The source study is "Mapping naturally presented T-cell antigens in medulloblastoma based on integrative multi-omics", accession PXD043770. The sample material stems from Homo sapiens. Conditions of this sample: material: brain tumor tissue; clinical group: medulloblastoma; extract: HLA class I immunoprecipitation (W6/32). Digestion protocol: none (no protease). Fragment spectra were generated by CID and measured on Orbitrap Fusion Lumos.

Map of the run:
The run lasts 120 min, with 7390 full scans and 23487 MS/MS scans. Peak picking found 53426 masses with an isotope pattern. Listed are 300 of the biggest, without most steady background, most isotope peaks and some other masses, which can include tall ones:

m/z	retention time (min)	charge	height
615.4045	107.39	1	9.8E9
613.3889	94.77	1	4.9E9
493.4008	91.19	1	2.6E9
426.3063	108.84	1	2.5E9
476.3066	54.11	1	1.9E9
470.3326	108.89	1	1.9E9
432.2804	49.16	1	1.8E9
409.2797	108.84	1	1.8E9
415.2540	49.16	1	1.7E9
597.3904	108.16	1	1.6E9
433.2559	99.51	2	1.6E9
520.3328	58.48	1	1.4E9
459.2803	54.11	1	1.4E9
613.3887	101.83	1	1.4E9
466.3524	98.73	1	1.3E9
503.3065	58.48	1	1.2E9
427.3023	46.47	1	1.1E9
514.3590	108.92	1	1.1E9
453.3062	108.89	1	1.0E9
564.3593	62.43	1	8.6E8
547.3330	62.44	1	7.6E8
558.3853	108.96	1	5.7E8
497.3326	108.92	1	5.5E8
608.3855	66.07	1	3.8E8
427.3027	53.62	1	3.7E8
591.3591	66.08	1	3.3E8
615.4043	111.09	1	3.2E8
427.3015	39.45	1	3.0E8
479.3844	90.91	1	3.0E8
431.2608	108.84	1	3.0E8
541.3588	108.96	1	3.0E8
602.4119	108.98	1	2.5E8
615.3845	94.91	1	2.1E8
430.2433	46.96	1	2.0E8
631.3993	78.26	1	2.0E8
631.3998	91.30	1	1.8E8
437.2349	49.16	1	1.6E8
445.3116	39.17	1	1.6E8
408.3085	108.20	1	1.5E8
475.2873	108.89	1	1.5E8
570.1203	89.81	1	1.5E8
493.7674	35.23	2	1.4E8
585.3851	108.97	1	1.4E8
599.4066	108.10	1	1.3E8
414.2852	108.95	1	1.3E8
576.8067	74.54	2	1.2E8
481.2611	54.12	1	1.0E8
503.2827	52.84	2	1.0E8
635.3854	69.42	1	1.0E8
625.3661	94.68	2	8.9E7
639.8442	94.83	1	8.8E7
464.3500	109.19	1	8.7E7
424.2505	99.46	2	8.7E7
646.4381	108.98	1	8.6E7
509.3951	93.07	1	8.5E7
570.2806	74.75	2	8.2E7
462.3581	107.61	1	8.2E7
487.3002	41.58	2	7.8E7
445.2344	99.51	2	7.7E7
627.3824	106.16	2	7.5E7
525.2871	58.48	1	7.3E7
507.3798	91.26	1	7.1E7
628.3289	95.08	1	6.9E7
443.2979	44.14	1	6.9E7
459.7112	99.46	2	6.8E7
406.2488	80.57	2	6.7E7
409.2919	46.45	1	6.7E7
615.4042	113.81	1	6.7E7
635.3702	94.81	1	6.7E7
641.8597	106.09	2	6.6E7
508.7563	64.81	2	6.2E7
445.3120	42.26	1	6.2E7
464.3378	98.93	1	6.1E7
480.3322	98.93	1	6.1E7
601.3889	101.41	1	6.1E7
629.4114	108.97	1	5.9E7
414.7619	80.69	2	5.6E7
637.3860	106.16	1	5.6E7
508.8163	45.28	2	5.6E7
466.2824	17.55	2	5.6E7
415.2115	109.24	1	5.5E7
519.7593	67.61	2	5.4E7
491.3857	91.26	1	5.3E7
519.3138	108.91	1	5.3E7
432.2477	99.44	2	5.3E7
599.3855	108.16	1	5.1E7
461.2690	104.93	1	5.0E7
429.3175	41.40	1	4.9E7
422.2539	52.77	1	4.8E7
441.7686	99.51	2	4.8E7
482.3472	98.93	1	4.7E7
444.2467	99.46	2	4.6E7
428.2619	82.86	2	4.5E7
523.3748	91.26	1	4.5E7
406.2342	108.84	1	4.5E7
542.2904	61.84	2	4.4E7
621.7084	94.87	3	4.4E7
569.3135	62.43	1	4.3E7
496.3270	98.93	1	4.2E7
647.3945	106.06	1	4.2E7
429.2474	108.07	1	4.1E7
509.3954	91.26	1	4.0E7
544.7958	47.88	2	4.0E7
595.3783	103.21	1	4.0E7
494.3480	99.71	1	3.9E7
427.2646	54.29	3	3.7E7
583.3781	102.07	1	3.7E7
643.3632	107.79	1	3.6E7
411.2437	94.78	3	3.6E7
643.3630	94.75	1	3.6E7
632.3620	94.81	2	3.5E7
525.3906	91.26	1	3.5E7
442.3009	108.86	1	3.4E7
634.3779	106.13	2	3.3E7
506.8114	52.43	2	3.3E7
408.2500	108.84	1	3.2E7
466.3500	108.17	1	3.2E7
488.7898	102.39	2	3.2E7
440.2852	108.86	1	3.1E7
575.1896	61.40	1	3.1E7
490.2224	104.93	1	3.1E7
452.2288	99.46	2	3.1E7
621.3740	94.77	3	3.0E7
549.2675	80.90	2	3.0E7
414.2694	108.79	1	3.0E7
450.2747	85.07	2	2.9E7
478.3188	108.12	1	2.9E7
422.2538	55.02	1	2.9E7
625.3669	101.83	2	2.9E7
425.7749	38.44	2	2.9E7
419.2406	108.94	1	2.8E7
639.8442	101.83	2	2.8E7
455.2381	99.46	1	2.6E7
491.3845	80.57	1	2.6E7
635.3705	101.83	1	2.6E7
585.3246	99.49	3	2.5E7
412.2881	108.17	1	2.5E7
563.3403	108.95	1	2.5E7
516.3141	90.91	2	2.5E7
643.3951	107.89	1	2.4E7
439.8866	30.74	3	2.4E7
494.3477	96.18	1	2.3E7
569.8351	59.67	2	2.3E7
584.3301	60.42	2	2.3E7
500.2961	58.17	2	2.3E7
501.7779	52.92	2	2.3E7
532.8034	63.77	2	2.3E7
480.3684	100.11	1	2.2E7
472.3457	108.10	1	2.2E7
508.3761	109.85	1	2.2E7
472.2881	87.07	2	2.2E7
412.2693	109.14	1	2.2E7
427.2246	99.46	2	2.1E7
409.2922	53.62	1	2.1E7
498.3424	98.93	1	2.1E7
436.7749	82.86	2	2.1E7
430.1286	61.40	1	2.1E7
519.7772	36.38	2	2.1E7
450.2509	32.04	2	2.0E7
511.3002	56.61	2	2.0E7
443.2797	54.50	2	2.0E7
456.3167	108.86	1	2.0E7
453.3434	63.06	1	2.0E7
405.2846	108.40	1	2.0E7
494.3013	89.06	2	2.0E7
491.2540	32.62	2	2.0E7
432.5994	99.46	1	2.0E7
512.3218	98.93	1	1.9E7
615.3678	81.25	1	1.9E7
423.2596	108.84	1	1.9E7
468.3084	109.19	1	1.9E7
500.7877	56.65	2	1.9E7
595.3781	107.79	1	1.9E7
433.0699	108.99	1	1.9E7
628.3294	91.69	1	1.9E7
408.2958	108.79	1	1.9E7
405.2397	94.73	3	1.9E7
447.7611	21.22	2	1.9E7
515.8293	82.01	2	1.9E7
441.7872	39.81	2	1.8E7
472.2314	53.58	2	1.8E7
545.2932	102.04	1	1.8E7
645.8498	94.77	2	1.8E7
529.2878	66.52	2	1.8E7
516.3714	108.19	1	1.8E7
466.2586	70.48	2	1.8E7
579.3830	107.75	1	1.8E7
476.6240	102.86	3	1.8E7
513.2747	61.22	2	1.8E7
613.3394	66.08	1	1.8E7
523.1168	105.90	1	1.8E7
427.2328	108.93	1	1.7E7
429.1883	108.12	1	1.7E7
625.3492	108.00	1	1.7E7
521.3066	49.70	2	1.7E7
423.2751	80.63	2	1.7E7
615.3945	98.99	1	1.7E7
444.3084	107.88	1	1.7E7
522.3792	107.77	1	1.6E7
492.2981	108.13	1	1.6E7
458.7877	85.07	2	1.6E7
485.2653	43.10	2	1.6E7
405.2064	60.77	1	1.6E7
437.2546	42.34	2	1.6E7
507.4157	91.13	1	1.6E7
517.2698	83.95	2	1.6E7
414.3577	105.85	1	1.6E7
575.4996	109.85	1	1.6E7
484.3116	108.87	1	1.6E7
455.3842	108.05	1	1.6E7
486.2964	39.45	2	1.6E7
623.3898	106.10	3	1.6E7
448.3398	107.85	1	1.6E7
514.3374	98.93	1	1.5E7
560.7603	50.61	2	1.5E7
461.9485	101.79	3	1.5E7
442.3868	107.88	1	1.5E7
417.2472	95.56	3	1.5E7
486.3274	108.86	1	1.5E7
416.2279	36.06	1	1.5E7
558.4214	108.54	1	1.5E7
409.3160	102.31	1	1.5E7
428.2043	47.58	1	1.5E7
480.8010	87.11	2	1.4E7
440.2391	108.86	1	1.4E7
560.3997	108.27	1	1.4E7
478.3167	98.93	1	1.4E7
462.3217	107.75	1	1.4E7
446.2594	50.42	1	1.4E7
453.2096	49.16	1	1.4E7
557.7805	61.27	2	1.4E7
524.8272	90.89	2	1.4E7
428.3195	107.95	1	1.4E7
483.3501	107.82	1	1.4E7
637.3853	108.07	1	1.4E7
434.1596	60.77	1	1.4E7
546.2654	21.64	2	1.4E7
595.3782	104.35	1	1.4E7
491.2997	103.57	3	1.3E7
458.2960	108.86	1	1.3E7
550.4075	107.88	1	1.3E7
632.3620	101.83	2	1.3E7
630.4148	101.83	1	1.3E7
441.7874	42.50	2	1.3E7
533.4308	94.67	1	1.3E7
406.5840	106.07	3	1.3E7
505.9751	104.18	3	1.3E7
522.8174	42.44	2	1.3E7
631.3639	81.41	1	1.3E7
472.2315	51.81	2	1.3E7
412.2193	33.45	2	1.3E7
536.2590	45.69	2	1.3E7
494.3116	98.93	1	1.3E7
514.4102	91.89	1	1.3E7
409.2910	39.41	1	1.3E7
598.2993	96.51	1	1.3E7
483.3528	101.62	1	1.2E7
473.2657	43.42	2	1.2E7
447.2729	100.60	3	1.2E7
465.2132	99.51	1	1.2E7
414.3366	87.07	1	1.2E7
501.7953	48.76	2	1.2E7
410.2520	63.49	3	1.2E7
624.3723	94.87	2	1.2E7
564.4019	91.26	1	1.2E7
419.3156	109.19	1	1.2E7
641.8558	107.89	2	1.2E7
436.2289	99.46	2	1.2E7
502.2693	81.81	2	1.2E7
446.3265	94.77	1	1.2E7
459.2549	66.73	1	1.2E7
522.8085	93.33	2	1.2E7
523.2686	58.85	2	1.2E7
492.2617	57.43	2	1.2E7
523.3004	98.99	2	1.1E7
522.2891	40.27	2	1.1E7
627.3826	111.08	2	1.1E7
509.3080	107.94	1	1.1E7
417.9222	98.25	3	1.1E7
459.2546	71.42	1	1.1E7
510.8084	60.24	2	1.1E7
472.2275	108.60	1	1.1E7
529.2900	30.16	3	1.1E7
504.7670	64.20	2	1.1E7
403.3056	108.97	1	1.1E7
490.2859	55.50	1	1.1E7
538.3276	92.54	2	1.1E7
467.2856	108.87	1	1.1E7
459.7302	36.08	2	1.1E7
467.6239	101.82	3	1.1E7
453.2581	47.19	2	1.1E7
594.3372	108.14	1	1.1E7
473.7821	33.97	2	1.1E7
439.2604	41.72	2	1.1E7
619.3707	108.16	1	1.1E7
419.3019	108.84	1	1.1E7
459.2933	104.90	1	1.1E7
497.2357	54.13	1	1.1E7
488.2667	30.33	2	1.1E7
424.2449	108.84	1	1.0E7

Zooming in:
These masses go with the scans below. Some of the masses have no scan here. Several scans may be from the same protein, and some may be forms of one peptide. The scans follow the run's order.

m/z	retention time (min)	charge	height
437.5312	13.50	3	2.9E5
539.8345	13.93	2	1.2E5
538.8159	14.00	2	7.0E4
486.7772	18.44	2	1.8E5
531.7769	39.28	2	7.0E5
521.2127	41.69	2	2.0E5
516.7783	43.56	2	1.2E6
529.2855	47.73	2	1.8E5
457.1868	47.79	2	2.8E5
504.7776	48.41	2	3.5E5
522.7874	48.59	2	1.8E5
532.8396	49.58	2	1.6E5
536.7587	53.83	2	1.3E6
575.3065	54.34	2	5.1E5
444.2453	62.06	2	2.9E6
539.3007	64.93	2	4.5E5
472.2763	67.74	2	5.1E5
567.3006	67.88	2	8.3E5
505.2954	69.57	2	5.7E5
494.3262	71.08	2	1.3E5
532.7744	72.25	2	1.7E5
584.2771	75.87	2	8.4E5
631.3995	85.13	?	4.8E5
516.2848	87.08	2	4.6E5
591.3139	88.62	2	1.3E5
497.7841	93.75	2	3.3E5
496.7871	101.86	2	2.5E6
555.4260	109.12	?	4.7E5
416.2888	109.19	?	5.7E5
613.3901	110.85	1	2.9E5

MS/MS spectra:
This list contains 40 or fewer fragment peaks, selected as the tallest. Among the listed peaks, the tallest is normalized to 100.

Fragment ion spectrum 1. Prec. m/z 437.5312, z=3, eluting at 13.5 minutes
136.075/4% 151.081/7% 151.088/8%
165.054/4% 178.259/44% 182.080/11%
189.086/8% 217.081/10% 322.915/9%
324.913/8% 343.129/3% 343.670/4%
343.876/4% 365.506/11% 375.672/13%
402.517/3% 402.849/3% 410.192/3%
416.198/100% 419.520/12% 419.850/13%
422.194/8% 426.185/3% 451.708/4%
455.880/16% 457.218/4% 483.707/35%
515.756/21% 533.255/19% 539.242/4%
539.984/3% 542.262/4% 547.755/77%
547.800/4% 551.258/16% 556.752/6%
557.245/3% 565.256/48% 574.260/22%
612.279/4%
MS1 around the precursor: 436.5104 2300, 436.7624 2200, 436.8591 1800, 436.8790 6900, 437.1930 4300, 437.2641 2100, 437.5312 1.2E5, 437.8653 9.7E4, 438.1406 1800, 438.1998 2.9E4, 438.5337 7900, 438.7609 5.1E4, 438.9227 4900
Candidate sequences:
  SEKSEM(ox)QRHY [0.99]
Source protein: TLE family member 5 (TLE5, Q08117)
Fragment assignments:
136.075  immonium Y
182.080  y1
189.086  a2
217.081  b2
343.670  y5-CH4SO++
365.506  y8+++
375.672  y5++
416.198  precursor-CH4SO+++
451.708  y7-CH4SO++
483.707  y7++
515.756  y8-CH4SO++
539.242  y8-NH3++
547.755  y8++
565.256  b9++
612.279  y9++

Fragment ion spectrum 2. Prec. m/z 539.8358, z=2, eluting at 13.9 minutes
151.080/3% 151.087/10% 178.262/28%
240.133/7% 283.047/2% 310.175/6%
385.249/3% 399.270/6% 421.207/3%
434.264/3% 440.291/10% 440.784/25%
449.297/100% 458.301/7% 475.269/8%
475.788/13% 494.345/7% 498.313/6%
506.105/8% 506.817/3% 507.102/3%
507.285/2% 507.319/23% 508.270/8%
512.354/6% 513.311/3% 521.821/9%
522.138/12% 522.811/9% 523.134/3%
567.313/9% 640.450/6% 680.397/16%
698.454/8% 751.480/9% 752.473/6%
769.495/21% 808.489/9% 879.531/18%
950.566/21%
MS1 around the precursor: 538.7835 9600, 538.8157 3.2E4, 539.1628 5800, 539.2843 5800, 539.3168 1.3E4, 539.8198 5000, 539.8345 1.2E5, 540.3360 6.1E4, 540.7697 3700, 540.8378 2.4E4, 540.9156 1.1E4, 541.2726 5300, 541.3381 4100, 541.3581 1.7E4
Candidate sequences:
  KAAKLKEKY [0.99]
Source protein: High mobility group protein B1 (HMGB1, P09429) (or a close relative)
Fragment assignments:
310.175  y2
385.249  b7++
399.270  b4
421.207  y3-H2O
440.291  b8-H2O++
440.784  b8-NH3++
449.297  b8++
475.788  y8++
494.345  b5-H2O
512.354  b5
567.313  y4
640.450  b6
680.397  y5
751.480  b7-H2O
769.495  b7
808.489  y6
879.531  y7
950.566  y8

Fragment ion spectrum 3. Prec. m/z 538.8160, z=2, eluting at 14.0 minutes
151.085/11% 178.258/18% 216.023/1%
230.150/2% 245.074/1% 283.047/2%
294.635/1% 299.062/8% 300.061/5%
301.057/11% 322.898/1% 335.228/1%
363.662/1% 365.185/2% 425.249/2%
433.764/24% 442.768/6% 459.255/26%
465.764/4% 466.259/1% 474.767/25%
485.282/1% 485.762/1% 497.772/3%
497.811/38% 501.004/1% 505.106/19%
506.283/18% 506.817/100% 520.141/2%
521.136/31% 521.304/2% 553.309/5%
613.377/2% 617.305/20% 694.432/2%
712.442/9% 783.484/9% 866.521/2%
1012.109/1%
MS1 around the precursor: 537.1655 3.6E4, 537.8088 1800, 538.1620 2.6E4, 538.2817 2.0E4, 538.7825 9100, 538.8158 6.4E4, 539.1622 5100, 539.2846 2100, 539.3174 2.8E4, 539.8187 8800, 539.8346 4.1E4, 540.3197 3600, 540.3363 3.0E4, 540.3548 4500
Candidate sequences:
  RTLNKVAM(ox)K [0.90]
Source protein: Coatomer subunit gamma-1 (COPG1, Q9Y678) (or a close relative)
Fragment assignments:
230.150  y2-CH4SO
365.185  y3
465.764  b8++
485.282  b4
506.817  precursor-CH4SO++
613.377  b5
694.432  b6-H2O
712.442  b6
783.484  b7
866.521  b8-CH4SO

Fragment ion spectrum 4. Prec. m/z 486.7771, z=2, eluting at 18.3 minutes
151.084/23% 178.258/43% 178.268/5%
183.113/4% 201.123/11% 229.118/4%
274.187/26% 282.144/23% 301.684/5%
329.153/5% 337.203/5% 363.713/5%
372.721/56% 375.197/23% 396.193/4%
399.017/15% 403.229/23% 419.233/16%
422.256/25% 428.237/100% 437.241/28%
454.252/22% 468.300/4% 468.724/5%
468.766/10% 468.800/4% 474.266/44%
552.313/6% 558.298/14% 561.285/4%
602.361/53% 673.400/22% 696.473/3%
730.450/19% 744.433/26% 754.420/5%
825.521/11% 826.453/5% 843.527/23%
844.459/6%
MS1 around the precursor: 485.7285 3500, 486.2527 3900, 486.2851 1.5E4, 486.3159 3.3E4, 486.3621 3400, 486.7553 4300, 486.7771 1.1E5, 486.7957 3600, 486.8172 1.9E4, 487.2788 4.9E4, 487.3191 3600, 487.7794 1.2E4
Candidate sequences:
  EVAAKAERV [0.99]
Source protein: Putative RNA-binding protein Luc7-like 2 (LUC7L2, Q9Y383)
Fragment assignments:
201.123  a2
229.118  b2
274.187  y2
282.144  b3-H2O
301.684  y5++
337.203  y6++
363.713  y7-H2O++
372.721  y7++
403.229  y3
419.233  b8-H2O++
422.256  y8++
428.237  b8++
474.266  y4
552.313  b6-H2O
602.361  y5
673.400  y6
744.433  y7
Probably mixed in: KLGGVIKEK (2+, m/z 486.32): b7 696.473, y7 730.450, b8 825.521, y8 843.527

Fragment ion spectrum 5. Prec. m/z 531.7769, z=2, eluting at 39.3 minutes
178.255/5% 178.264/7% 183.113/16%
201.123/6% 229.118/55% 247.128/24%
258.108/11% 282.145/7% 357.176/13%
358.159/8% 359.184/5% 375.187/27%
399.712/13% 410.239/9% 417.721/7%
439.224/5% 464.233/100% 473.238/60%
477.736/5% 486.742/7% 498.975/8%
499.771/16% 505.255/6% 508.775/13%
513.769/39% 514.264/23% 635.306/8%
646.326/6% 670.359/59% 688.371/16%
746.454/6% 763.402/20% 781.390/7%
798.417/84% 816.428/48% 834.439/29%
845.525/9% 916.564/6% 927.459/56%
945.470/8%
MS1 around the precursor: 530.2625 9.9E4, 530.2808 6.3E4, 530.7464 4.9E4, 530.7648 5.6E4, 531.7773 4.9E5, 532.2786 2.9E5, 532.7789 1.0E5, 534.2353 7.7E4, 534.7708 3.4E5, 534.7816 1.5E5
Candidate sequences:
  EVAKM(ox)IQEV [0.99]
Source protein: PRKCA-binding protein (PICK1, Q9NRD5)
Fragment assignments:
201.123  a2
229.118  b2
247.128  y2
258.108  internal QE
282.145  b3-H2O
357.176  y3-H2O
358.159  y3-NH3
375.187  y3
399.712  b7-H2O++
410.239  b4-H2O
417.721  y7++
464.233  b8-H2O++
473.238  b8++
635.306  y5
670.359  b6-H2O
688.371  b6
763.402  y6
798.417  b7-H2O
816.428  b7
834.439  y7
927.459  b8-H2O
945.470  b8

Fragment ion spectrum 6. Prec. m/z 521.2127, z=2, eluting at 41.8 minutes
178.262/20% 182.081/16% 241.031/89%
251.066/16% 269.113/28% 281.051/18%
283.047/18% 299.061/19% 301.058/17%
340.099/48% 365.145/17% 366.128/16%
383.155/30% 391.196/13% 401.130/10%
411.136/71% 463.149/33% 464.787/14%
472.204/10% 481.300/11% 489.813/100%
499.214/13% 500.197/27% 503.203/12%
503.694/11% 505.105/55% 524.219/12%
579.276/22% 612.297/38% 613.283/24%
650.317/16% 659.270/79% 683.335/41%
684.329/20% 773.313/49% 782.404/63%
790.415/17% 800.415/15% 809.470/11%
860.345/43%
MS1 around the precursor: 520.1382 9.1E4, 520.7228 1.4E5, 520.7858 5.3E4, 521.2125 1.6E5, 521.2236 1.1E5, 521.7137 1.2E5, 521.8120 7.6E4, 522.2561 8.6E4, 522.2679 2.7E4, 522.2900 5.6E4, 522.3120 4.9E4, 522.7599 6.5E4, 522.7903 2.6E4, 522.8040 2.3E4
Candidate sequences:
  AEM(ox)DPVNSY [0.99]
Source protein: Zinc finger protein 536 (ZNF536, O15090)
Fragment assignments:
182.081  y1
269.113  y2
365.145  y3-H2O
366.128  y3-NH3
383.155  y3
463.149  b4
579.276  y5
659.270  b6
773.313  b7
860.345  b8

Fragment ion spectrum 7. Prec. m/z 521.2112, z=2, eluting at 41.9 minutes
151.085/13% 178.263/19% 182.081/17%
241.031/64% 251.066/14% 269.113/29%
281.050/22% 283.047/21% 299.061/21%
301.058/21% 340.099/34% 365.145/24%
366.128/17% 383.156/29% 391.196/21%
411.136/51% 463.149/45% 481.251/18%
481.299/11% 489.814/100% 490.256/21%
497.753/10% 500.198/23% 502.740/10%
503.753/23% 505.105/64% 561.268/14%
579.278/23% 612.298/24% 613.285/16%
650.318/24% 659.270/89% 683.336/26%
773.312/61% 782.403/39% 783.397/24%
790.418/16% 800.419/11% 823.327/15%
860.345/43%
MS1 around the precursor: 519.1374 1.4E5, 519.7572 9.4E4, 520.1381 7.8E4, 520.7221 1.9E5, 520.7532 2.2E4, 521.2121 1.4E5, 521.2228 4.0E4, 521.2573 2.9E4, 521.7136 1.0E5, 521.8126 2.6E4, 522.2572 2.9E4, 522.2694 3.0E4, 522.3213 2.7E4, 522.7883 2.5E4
The same precursor as scan 6 and at about the same time. Recurring here: scan 6's b4, b6, b7, b8, y1, y2, y3 and y5.
Candidate sequences:
  AEM(ox)DPVNSY [0.99]
Source protein: Zinc finger protein 536 (ZNF536, O15090)
Fragment assignments:
182.081  y1
269.113  y2
365.145  y3-H2O
366.128  y3-NH3
383.156  y3
463.149  b4
561.268  y5-H2O
579.278  y5
659.270  b6
773.312  b7
823.327  y7-H2O
860.345  b8

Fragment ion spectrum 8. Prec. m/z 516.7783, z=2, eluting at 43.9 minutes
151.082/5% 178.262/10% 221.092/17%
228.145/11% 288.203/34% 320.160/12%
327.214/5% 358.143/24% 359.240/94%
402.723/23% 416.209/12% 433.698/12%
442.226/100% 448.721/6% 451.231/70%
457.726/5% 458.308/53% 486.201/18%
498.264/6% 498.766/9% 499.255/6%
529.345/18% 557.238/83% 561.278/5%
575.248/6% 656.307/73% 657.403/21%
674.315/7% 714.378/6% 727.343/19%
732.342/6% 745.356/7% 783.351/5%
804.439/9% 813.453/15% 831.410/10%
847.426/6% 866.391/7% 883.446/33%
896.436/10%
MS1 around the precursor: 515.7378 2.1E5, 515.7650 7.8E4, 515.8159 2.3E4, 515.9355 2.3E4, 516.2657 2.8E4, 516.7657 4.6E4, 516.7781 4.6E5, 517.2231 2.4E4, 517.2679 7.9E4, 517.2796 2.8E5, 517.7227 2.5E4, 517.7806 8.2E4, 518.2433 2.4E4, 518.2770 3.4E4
Candidate sequences:
  EVM(ox)QAVARL [0.99]
Source protein: TRPM8 channel-associated factor 1 (TCAF1, Q9Y4C2)
Fragment assignments:
228.145  internal AR
288.203  y2
327.214  internal VAR
358.143  b3-H2O
359.240  y3
402.723  y7++
442.226  b8-H2O++
451.231  b8++
458.308  y4
486.201  b4-H2O
529.345  y5
557.238  b5-H2O
575.248  b5
656.307  b6-H2O
657.403  y6
674.315  b6
727.343  b7-H2O
745.356  b7
804.439  y7
883.446  b8-H2O

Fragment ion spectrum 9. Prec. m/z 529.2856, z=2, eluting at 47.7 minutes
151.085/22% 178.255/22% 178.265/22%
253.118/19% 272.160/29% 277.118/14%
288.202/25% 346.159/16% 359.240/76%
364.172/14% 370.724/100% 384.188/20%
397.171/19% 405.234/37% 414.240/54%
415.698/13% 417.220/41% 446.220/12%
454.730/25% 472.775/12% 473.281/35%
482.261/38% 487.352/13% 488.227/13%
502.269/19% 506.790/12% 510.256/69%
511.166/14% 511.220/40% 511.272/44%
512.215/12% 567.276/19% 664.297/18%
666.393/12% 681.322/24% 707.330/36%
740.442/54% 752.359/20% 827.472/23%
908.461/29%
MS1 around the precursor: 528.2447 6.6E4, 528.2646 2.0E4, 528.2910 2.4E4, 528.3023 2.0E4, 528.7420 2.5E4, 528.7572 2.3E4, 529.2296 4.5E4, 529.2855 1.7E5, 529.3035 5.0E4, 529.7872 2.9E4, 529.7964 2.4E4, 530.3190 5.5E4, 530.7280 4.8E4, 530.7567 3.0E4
Candidate sequences:
  ETSPLGNARL [0.99]
Source protein: NK-tumor recognition protein (NKTR, P30414)
Fragment assignments:
288.202  y2
359.240  y3
370.724  y7++
397.171  b4-H2O
405.234  y8-H2O++
414.240  y8++
454.730  b9-H2O++
473.281  y4
510.256  b5-H2O
567.276  b6-H2O
681.322  b7-H2O
740.442  y7
752.359  b8-H2O
827.472  y8
908.461  b9-H2O

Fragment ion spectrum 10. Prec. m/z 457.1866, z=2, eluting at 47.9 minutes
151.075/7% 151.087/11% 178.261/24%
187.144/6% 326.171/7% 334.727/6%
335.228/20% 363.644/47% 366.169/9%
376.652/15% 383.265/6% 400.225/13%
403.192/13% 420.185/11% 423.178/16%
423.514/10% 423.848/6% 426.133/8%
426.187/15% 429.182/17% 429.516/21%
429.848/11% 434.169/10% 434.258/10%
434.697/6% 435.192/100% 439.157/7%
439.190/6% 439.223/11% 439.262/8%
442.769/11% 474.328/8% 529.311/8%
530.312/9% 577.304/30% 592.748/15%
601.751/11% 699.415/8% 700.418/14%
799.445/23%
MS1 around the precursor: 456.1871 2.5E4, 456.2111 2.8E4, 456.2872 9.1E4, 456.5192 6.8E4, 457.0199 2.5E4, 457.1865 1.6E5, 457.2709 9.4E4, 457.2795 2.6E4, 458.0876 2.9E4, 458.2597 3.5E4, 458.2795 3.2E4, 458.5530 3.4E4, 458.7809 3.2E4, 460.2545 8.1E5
Candidate sequences: none found

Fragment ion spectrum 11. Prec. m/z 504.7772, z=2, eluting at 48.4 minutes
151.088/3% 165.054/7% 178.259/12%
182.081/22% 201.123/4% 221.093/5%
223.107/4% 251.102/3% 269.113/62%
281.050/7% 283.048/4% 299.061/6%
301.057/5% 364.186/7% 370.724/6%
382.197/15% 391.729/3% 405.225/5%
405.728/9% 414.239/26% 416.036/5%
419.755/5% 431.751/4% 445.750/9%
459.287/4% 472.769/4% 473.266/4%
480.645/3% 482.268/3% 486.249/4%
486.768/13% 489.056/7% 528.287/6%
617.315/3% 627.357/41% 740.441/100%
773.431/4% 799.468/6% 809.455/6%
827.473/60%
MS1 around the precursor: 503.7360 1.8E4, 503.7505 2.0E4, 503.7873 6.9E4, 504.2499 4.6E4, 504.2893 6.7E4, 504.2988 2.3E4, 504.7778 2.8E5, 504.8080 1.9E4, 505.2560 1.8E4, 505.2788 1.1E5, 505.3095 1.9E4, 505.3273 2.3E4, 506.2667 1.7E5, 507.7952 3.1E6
Candidate sequences:
  RLSGNVLSY [0.95]
Source protein: Complement component C7 (C7, P10643)
Fragment assignments:
182.081  y1
201.123  internal LS
251.102  y2-H2O
269.113  y2
364.186  y3-H2O
370.724  b7++
382.197  y3
405.728  b8-NH3++
528.287  b5
627.357  b6
740.441  b7
809.455  b8-H2O
827.473  b8

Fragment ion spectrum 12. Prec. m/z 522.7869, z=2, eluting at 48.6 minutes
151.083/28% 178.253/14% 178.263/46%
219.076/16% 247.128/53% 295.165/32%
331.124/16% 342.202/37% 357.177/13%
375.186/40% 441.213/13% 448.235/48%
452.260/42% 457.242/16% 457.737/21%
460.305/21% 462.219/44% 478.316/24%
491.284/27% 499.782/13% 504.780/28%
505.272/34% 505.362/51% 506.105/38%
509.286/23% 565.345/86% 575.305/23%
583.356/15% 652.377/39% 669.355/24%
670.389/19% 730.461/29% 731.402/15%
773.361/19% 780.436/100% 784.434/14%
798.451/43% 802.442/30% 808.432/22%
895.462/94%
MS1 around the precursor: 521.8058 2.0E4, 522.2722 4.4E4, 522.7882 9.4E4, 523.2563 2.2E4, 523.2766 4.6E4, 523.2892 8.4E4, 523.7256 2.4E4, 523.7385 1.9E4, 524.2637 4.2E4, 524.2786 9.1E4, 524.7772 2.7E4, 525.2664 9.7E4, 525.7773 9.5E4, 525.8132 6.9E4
Candidate sequences:
  EIARISQDL [0.99]
Source protein: Centrosomal protein of 170 kDa (CEP170, Q5SW79) (or a close relative)
Fragment assignments:
247.128  y2
331.124  internal SQD
357.177  y3-H2O
375.186  y3
448.235  b8-H2O++
452.260  b4-H2O
457.242  b8++
462.219  y4
565.345  b5-H2O
575.305  y5
583.356  b5
652.377  b6-H2O
670.389  b6
731.402  y6
780.436  b7-H2O
784.434  y7-H2O
798.451  b7
802.442  y7
895.462  b8-H2O

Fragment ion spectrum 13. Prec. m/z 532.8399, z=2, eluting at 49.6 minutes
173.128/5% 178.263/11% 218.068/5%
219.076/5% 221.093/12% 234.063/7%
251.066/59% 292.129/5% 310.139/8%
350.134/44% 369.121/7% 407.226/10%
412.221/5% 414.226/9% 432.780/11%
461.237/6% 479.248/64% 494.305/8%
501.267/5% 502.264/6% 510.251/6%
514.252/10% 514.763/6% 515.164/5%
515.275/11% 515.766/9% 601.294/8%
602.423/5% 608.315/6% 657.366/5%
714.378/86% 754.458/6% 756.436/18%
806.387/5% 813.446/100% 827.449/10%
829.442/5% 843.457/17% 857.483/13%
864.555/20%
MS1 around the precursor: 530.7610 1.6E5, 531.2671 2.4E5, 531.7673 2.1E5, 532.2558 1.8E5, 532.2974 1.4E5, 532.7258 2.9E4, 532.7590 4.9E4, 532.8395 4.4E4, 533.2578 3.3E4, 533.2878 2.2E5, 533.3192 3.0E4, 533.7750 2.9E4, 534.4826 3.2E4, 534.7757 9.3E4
Candidate sequences: none found

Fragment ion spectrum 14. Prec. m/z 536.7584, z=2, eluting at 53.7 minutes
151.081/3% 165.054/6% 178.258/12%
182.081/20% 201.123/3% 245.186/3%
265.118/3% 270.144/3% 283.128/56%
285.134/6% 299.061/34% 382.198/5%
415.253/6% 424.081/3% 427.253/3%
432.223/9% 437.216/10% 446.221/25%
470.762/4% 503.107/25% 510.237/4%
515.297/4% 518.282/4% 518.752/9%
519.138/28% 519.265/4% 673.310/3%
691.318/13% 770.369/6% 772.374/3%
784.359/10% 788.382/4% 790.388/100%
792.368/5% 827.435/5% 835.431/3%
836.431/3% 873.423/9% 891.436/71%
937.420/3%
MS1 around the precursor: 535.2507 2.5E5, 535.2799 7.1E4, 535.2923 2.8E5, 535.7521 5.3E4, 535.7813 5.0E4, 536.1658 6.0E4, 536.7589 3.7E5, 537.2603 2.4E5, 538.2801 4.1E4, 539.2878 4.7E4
Candidate sequences:
  FHYGSVVTY [0.99]
Source protein: Complement component receptor 1-like protein (CR1L, Q2VPA4) (or a close relative)
Fragment assignments:
182.081  y1
201.123  internal VT
265.118  y2-H2O
283.128  y2
285.134  b2
382.198  y3
437.216  b8-H2O++
446.221  b8++
673.310  b6-H2O
691.318  b6
770.369  y7-H2O
772.374  b7-H2O
788.382  y7
790.388  b7
873.423  b8-H2O
891.436  b8

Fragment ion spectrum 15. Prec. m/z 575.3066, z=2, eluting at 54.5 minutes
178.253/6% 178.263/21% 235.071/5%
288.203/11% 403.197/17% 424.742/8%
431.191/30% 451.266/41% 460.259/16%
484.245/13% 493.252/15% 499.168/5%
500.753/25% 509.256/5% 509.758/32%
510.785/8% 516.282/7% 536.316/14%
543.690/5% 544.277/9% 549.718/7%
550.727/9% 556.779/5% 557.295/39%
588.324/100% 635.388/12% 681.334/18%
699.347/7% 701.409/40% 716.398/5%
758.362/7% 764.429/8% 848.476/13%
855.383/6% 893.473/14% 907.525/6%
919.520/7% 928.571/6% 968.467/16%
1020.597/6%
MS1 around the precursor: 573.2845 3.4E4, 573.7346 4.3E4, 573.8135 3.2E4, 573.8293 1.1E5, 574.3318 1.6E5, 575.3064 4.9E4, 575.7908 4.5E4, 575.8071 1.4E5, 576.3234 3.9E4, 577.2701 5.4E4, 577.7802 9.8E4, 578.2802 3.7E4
Candidate sequences:
  ETAFIHYRL [0.99]
Source protein: Protein sel-1 homolog 1 (SEL1L, Q9UBV2)
Fragment assignments:
288.203  y2
424.742  y6++
431.191  b4-H2O
451.266  y3
460.259  y7++
500.753  b8-H2O++
509.758  b8++
510.785  y8++
544.277  b5-H2O
588.324  y4
681.334  b6-H2O
699.347  b6
701.409  y5
848.476  y6
919.520  y7

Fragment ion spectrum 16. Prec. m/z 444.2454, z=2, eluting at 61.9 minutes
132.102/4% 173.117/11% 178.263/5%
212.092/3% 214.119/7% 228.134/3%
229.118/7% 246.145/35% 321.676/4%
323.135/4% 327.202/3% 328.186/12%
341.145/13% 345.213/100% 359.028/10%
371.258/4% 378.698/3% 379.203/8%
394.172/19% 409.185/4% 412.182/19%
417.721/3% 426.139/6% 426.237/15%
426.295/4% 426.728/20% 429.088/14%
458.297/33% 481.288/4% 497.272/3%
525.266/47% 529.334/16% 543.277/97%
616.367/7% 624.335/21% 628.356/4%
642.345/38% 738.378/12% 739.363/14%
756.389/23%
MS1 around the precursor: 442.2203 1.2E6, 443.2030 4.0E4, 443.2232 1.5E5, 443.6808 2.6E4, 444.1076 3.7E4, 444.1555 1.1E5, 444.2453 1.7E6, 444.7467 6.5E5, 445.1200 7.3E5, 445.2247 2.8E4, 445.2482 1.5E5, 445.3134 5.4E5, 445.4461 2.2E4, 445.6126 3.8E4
Candidate sequences:
  EAASAIVNL [0.99]
Source protein: Coatomer subunit gamma-1 (COPG1, Q9Y678)
Fragment assignments:
132.102  y1
214.119  internal VN
228.134  y2-H2O
229.118  y2-NH3
246.145  y2
327.202  y3-H2O
328.186  y3-NH3
341.145  b4-H2O
345.213  y3
412.182  b5-H2O
458.297  y4
525.266  b6-H2O
529.334  y5
543.277  b6
616.367  y6
624.335  b7-H2O
642.345  b7
738.378  b8-H2O
739.363  b8-NH3
756.389  b8

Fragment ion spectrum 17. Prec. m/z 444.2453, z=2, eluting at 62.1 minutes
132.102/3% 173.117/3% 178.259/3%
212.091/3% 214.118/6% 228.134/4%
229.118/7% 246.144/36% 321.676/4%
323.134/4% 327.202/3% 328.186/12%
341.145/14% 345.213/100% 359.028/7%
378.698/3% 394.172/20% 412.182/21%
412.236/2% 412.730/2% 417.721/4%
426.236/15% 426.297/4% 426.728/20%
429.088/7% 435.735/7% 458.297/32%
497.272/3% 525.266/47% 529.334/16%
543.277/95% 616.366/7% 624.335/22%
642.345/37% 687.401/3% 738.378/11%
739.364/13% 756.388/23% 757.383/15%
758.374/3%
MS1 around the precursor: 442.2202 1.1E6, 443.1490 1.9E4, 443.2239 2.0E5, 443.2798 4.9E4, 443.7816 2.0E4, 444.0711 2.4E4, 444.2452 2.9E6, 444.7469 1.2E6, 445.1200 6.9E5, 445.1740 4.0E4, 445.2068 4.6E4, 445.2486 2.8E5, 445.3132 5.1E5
The same precursor as scan 16 and at about the same time. The peaks in common include scan 16's b7, b8, y1, y2, y3, y4, y5 and y6.
Candidate sequences:
  EAASAIVNL [0.99]
Source protein: Coatomer subunit gamma-1 (COPG1, Q9Y678)
Fragment assignments:
132.102  y1
214.118  internal VN
228.134  y2-H2O
229.118  y2-NH3
246.144  y2
327.202  y3-H2O
328.186  y3-NH3
341.145  b4-H2O
345.213  y3
412.182  b5-H2O
435.735  precursor-NH3++
458.297  y4
525.266  b6-H2O
529.334  y5
543.277  b6
616.366  y6
624.335  b7-H2O
642.345  b7
687.401  y7
738.378  b8-H2O
739.364  b8-NH3
756.388  b8

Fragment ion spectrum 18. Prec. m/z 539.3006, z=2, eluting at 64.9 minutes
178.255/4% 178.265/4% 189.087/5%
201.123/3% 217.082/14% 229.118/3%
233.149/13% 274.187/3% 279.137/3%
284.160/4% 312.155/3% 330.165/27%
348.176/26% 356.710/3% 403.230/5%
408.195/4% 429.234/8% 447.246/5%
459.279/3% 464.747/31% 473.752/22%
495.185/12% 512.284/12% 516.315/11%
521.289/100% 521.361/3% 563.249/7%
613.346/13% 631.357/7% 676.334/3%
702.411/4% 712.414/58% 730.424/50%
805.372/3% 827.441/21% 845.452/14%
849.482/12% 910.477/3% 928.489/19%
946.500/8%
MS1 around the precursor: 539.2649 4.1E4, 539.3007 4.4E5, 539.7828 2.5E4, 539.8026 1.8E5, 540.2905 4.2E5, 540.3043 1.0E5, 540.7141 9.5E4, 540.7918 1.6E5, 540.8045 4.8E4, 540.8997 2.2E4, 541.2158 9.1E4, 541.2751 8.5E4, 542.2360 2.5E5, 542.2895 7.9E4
Candidate sequences:
  EVFRVVDTL [0.99]
Source protein: Tight junction protein 1 (TJP1, Q07157) (or a close relative)
Fragment assignments:
189.087  internal DT-CO
201.123  a2
217.082  internal DT
229.118  b2
233.149  y2
330.165  y3-H2O
348.176  y3
356.710  b6-H2O++
429.234  y4-H2O
447.246  y4
464.747  b8-H2O++
473.752  b8++
613.346  b5-H2O
631.357  b5
702.411  y6
712.414  b6-H2O
730.424  b6
827.441  b7-H2O
845.452  b7
849.482  y7
928.489  b8-H2O
946.500  b8

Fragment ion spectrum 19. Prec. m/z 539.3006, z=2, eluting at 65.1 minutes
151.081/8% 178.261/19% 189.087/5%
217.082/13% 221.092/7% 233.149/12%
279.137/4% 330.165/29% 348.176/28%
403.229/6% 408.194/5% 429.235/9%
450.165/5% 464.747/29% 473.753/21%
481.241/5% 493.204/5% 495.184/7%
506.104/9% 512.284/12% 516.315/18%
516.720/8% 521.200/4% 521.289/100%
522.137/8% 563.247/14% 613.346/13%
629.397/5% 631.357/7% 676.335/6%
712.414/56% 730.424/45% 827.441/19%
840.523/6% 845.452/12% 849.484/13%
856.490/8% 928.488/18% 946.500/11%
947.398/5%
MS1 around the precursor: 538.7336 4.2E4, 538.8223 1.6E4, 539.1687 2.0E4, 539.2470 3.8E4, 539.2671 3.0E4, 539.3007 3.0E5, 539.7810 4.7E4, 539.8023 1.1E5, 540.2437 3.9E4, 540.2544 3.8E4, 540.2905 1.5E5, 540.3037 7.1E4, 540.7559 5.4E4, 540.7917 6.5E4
The same precursor as scan 18 and at about the same time. The peaks in common include that scan's b5, b6, b7, b8, b8++, y2, y3 and y7.
Candidate sequences:
  EVFRVVDTL [0.99]
Source protein: Tight junction protein 1 (TJP1, Q07157) (or a close relative)
Fragment assignments:
189.087  internal DT-CO
217.082  internal DT
233.149  y2
330.165  y3-H2O
348.176  y3
429.235  y4-H2O
464.747  b8-H2O++
473.753  b8++
613.346  b5-H2O
631.357  b5
712.414  b6-H2O
730.424  b6
827.441  b7-H2O
845.452  b7
849.484  y7
928.488  b8-H2O
946.500  b8

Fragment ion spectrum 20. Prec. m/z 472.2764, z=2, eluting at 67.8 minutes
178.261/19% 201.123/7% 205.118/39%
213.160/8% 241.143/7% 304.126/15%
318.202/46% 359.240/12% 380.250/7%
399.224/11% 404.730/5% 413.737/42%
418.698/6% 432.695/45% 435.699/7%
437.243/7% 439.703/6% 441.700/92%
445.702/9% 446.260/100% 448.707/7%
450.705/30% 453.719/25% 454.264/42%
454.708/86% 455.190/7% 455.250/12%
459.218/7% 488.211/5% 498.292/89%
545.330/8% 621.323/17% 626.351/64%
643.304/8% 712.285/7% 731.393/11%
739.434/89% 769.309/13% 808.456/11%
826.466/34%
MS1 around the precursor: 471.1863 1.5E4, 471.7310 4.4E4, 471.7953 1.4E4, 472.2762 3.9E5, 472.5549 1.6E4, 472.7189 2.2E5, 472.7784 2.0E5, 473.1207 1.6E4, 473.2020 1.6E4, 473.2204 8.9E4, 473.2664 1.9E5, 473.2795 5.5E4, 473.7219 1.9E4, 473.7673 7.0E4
Candidate sequences:
  IVADVQISV [0.99]
Source protein: TRPM8 channel-associated factor 1 (TCAF1, Q9Y4C2)
Fragment assignments:
201.123  internal IS
205.118  y2
213.160  b2
318.202  y3
399.224  b4
446.260  y4
498.292  b5
545.330  y5
626.351  b6
731.393  y7
739.434  b7
808.456  b8-H2O
826.466  b8

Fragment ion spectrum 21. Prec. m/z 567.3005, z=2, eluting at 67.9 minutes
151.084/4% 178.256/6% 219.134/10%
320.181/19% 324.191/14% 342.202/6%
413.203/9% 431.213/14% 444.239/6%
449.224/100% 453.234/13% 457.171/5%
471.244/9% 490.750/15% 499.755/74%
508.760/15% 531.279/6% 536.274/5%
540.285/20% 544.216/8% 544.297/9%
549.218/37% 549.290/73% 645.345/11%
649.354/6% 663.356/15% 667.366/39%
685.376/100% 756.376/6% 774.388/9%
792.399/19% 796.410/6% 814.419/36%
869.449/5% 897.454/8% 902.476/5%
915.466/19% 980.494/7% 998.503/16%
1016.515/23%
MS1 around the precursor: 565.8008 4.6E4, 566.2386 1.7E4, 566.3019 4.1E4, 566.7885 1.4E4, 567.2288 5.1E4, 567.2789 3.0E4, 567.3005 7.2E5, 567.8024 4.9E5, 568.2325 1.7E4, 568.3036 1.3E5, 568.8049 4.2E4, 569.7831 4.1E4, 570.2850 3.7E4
Candidate sequences:
  EVIETIETTV [0.99]
Source protein: UPF0524 protein C3orf70 (C3orf70, A6NLC5)
Fragment assignments:
219.134  y2
320.181  y3
324.191  b3-H2O
342.202  b3
431.213  y4-H2O
449.224  y4
453.234  b4-H2O
471.244  b4
544.297  y5-H2O
645.345  y6-H2O
663.356  y6
667.366  b6-H2O
685.376  b6
774.388  y7-H2O
792.399  y7
796.410  b7-H2O
814.419  b7
897.454  b8-H2O
915.466  b8
998.503  b9-H2O
1016.515  b9

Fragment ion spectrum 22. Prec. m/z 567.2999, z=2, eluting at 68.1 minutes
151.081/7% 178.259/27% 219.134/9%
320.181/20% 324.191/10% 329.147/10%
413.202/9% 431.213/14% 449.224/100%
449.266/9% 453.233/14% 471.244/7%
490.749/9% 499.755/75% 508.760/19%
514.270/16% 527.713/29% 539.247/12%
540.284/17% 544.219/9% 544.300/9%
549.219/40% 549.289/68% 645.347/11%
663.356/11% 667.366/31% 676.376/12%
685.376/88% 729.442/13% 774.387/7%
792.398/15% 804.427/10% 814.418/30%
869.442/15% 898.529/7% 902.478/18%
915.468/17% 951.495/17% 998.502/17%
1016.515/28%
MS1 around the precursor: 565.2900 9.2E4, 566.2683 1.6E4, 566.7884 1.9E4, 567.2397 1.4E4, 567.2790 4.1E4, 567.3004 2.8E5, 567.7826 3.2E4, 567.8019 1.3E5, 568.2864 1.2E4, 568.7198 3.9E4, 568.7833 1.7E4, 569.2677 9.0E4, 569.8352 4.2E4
The same precursor as scan 21 and at about the same time. The peaks in common include that scan's b7, b8, b9, y2, y3, y4, y6 and y7.
Candidate sequences:
  EVIETIETTV [0.99]
Source protein: UPF0524 protein C3orf70 (C3orf70, A6NLC5)
Fragment assignments:
219.134  y2
320.181  y3
324.191  b3-H2O
431.213  y4-H2O
449.224  y4
453.233  b4-H2O
471.244  b4
544.300  y5-H2O
645.347  y6-H2O
663.356  y6
667.366  b6-H2O
685.376  b6
774.387  y7-H2O
792.398  y7
814.418  b7
915.468  b8
998.502  b9-H2O
1016.515  b9

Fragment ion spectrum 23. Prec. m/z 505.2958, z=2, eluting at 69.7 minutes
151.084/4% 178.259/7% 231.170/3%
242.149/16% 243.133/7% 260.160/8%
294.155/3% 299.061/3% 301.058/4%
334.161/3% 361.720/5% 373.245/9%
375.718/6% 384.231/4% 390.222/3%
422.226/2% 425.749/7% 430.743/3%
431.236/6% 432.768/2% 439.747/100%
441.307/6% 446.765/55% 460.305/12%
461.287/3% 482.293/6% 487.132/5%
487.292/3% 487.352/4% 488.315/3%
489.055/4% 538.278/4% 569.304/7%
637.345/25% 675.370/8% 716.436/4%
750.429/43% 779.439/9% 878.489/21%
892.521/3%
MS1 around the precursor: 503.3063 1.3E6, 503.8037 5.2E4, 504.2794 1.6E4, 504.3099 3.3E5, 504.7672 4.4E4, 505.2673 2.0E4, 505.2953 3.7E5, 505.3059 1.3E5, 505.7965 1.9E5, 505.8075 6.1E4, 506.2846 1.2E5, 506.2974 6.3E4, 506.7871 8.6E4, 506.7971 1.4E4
Candidate sequences:
  VGHPFVIQL [0.99]
Source protein: Exportin-1 (XPO1, O14980)
Fragment assignments:
242.149  y2-H2O
243.133  y2-NH3
260.160  y2
294.155  b3
373.245  y3
375.718  b7++
430.743  b8-H2O++
431.236  b8-NH3++
439.747  b8++
538.278  b5
637.345  b6
716.436  y6
750.429  b7
878.489  b8

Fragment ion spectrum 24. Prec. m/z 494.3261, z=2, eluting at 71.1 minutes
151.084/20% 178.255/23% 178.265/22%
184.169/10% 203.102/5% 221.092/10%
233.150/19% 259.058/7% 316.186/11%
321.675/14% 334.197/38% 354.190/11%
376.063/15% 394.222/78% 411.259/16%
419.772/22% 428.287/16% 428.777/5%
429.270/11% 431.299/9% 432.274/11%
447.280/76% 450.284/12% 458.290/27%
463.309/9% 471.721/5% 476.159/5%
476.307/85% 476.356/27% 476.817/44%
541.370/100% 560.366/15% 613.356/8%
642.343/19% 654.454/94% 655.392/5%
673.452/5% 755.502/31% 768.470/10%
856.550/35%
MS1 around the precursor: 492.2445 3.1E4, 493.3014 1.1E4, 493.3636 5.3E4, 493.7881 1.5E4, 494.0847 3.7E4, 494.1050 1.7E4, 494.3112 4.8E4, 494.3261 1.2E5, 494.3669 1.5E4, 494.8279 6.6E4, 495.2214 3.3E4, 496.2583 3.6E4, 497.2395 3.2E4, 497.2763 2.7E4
Candidate sequences:
  KSVLLLTTL [0.99]
Source protein: Endothelial cell-specific molecule 1 (ESM1, Q9NQ30)
Fragment assignments:
203.102  internal TT
233.150  y2
316.186  y3-H2O
334.197  y3
411.259  b4-NH3
419.772  b8-H2O++
428.287  b4
428.777  b8++
429.270  y4-H2O
447.280  y4
541.370  b5
560.366  y5
654.454  b6
673.452  y6
755.502  b7
856.550  b8

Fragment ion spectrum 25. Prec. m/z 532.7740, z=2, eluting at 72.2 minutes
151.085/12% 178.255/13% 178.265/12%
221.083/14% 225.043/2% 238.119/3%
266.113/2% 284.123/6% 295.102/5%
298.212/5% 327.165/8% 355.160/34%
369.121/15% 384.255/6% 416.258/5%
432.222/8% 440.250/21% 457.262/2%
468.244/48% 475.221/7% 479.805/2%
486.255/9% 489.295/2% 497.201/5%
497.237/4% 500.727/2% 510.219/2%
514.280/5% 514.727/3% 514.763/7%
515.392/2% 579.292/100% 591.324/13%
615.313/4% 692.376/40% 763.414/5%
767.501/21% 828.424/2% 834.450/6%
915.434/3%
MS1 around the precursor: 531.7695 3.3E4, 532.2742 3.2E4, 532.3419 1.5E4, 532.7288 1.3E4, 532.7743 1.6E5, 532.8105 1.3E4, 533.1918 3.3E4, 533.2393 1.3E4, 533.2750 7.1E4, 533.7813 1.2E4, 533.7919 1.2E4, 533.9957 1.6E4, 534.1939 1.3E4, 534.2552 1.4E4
Candidate sequences:
  ETAAIFHYL [0.99]
Source protein: Serine/threonine-protein kinase ATR (ATR, Q13535)
Fragment assignments:
284.123  b3-H2O
355.160  b4-H2O
432.222  y3
486.255  b5
579.292  y4
615.313  b6-H2O
692.376  y5
763.414  y6
834.450  y7
915.434  b8-H2O

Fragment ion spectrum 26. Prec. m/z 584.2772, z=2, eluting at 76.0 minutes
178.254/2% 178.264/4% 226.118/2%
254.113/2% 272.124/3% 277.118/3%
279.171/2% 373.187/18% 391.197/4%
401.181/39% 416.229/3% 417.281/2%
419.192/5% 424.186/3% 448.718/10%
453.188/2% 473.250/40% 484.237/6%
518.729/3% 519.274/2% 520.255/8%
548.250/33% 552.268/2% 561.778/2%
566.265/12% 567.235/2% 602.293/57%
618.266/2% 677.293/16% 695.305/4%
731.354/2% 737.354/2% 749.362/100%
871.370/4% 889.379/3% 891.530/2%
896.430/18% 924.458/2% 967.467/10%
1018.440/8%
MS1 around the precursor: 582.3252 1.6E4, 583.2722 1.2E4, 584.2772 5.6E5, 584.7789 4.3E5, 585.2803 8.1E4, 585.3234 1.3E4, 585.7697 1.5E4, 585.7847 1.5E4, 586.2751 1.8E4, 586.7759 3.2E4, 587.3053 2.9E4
Candidate sequences:
  EAAFFEGHFL [0.99]
Source protein: FHF complex subunit HOOK interacting protein 2A (FHIP2A, Q5W0V3)
Fragment assignments:
254.113  b3-H2O
272.124  b3
277.118  internal FE
279.171  y2
391.197  a4
401.181  b4-H2O
416.229  y3
419.192  b4
424.186  internal FFE
448.718  y7++
473.250  y4
484.237  y8++
518.729  b9++
548.250  b5-H2O
566.265  b5
602.293  y5
677.293  b6-H2O
695.305  b6
731.354  y6-H2O
749.362  y6
871.370  b8-H2O
889.379  b8
896.430  y7
967.467  y8
1018.440  b9-H2O

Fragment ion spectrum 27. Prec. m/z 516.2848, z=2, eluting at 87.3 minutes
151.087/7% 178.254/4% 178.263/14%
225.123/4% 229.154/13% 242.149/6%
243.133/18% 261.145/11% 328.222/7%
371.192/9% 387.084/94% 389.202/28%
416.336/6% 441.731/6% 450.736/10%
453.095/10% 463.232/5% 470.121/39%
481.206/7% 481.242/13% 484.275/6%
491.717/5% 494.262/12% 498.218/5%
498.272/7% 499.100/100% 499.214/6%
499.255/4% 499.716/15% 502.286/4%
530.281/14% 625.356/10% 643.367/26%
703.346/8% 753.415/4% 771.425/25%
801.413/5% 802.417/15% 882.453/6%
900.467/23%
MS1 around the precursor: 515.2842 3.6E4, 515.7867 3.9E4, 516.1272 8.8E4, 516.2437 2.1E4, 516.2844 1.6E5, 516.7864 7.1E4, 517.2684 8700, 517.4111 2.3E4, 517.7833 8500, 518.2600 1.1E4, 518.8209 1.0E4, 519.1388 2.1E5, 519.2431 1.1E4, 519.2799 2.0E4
Candidate sequences:
  EISSILQEL [0.99]
Source protein: Centrosomal protein of 170 kDa (CEP170, Q5SW79) (or a close relative)
Fragment assignments:
225.123  b2-H2O
243.133  b2
261.145  y2
371.192  y3-H2O
389.202  y3
484.275  y4-H2O
502.286  y4
530.281  b5
625.356  b6-H2O
643.367  b6
753.415  b7-H2O
771.425  b7
882.453  b8-H2O
900.467  b8

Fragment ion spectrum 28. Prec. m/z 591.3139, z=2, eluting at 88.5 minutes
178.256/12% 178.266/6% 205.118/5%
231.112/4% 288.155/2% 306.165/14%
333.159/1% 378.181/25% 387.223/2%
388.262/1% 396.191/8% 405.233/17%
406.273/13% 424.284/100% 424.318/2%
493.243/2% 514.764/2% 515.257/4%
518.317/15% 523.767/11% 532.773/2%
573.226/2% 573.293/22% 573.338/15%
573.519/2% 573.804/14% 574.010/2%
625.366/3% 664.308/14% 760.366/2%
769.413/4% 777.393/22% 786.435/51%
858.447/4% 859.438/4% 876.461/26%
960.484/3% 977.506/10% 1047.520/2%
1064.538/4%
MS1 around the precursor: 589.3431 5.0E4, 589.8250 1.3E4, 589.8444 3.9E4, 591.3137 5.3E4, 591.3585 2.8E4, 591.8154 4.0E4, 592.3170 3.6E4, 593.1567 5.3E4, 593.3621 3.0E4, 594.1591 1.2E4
Candidate sequences:
  FTFPGNLVTSV [0.99]
Source protein: TRPM8 channel-associated factor 1 (TCAF1, Q9Y4C2)
Fragment assignments:
205.118  y2
231.112  b2-H2O
288.155  y3-H2O
306.165  y3
378.181  b3-H2O
387.223  y4-H2O
396.191  b3
405.233  y4
493.243  b4
518.317  y5
664.308  b6
760.366  b7-NH3
769.413  y8-NH3
777.393  b7
786.435  y8
858.447  b8-H2O
859.438  b8-NH3
876.461  b8
960.484  b9-NH3
977.506  b9
1047.520  b10-NH3
1064.538  b10

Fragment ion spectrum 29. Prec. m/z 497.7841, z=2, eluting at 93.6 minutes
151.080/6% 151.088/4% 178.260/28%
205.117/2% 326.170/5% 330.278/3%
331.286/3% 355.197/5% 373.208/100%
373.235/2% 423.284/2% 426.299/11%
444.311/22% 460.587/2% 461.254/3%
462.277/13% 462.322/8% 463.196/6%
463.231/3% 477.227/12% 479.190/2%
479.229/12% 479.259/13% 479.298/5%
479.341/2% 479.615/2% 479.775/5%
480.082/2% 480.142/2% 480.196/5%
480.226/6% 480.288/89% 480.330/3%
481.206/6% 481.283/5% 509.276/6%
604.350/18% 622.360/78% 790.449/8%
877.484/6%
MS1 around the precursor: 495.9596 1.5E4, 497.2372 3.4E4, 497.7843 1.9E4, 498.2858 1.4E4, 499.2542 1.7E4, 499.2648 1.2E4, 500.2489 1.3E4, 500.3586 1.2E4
Candidate sequences:
  FTIFLPASV [0.99]
Source protein: Jerky protein homolog (JRK, O75564)
Fragment assignments:
205.117  y2
355.197  y4-H2O
373.208  y4
481.283  a4
509.276  b4
604.350  b5-H2O
622.360  b5
790.449  b7
877.484  b8

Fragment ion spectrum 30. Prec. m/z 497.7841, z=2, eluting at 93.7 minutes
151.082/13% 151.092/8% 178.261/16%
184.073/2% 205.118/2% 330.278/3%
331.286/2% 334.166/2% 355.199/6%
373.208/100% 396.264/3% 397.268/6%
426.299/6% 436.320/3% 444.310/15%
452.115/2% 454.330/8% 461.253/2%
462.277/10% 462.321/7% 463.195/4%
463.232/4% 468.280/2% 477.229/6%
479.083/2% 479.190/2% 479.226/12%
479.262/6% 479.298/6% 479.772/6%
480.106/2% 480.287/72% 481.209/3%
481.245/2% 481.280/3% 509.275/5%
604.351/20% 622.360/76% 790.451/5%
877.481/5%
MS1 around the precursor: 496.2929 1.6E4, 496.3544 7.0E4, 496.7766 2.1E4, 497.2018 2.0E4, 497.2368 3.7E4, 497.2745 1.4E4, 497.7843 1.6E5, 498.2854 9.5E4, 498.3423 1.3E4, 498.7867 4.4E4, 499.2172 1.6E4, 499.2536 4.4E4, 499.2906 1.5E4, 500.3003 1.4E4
The same precursor as scan 29 and at about the same time. Shared peaks include that scan's b4, b5, b7, b8, y2 and y4.
Candidate sequences:
  FTIFLPASV [0.99]
Source protein: Jerky protein homolog (JRK, O75564)
Fragment assignments:
205.118  y2
355.199  y4-H2O
373.208  y4
468.280  y5-H2O
481.280  a4
509.275  b4
604.351  b5-H2O
622.360  b5
790.451  b7
877.481  b8

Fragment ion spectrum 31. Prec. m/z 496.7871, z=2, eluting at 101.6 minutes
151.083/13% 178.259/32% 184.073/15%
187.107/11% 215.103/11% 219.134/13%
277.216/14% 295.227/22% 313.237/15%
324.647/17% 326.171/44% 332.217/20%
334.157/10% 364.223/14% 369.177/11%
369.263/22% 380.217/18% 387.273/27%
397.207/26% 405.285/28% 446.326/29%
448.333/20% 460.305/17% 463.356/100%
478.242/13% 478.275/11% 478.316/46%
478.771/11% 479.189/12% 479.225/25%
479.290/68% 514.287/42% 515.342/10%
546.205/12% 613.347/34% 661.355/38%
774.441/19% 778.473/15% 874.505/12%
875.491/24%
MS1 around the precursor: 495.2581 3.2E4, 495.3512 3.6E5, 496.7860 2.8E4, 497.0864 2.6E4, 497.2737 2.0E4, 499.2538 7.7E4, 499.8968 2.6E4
Candidate sequences:
  DVVSLFITV [0.99]
Source protein: Vacuolar protein sorting-associated protein 28 homolog (VPS28, Q9UK41)
Fragment assignments:
187.107  a2
215.103  b2
219.134  y2
332.217  y3
479.290  y4
514.287  b5
661.355  b6
774.441  b7
778.473  y7
875.491  b8

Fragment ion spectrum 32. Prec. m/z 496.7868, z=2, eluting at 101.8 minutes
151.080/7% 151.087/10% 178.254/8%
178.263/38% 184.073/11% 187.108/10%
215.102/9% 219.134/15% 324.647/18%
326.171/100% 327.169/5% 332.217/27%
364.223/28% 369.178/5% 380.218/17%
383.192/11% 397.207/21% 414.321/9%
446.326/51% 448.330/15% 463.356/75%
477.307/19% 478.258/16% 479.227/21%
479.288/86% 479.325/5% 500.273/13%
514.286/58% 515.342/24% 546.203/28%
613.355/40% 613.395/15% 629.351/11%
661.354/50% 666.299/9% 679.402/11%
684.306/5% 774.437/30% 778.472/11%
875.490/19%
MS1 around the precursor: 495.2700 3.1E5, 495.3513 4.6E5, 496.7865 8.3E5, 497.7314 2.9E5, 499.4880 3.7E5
The same precursor as scan 31 and at about the same time. Shared peaks include that scan's b5, b6, b7, b8, y2, y3, y4 and y7.
Candidate sequences:
  DVVSLFITV [0.99]
Source protein: Vacuolar protein sorting-associated protein 28 homolog (VPS28, Q9UK41)
Fragment assignments:
187.108  a2
215.102  b2
219.134  y2
332.217  y3
383.192  b4-H2O
479.288  y4
514.286  b5
661.354  b6
679.402  y6
774.437  b7
778.472  y7
875.490  b8

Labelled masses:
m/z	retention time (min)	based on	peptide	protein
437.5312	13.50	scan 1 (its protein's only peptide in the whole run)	SEKSEM(ox)QRHY	TLE5 (rests on one peptide)
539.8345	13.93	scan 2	KAAKLKEKY	HMGB1 (or a close relative)
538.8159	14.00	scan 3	RTLNKVAM(ox)K	COPG1 (or a close relative)
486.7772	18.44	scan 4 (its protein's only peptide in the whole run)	EVAAKAERV	LUC7L2 (rests on one peptide)
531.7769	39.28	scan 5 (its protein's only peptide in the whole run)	EVAKM(ox)IQEV	PICK1 (rests on one peptide)
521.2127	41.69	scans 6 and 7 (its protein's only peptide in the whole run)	AEM(ox)DPVNSY	ZNF536 (rests on one peptide)
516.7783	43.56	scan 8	EVM(ox)QAVARL	TCAF1
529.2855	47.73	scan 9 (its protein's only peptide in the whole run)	ETSPLGNARL	NKTR (rests on one peptide)
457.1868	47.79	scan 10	no label	-
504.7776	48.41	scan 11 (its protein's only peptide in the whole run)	RLSGNVLSY	C7 (rests on one peptide)
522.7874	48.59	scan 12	EIARISQDL	CEP170 (or a close relative)
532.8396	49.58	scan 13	no label	-
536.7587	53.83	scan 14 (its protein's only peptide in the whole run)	FHYGSVVTY	CR1L (or a close relative) (rests on one peptide)
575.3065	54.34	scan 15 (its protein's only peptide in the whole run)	ETAFIHYRL	SEL1L (rests on one peptide)
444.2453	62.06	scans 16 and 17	EAASAIVNL	COPG1
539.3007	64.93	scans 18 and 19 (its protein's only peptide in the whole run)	EVFRVVDTL	TJP1 (or a close relative) (rests on one peptide)
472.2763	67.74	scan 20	IVADVQISV	TCAF1
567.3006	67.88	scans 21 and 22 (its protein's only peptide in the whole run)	EVIETIETTV	C3orf70 (rests on one peptide)
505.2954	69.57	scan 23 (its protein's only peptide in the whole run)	VGHPFVIQL	XPO1 (rests on one peptide)
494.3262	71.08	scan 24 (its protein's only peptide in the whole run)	KSVLLLTTL	ESM1 (rests on one peptide)
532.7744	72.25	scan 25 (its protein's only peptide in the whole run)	ETAAIFHYL	ATR (rests on one peptide)
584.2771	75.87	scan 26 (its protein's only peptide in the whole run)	EAAFFEGHFL	FHIP2A (rests on one peptide)
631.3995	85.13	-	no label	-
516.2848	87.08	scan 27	EISSILQEL	CEP170 (or a close relative)
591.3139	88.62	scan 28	FTFPGNLVTSV	TCAF1
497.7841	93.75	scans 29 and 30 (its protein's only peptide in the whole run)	FTIFLPASV	JRK (rests on one peptide)
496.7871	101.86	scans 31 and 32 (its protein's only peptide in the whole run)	DVVSLFITV	VPS28 (rests on one peptide)
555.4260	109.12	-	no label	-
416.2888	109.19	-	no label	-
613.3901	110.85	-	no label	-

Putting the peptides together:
- Scans 3, 16 and 17: 2 peptides of Coatomer subunit gamma-1 (COPG1, Q9Y678). These scans cover residues 269-277 and 309-317 of its 874 residues. 1 of the peptides could also come from a close relative.
- Scans 8, 20 and 28: 3 peptides of TRPM8 channel-associated factor 1 (TCAF1, Q9Y4C2). These scans cover residues 168-178, 693-701 and 714-722 of its 921 residues.
- Scans 12 and 27: 2 peptides of Centrosomal protein of 170 kDa (CEP170, Q5SW79). These scans cover residues 1301-1309 and 1472-1480 of its 1584 residues. Each could also come from a close relative.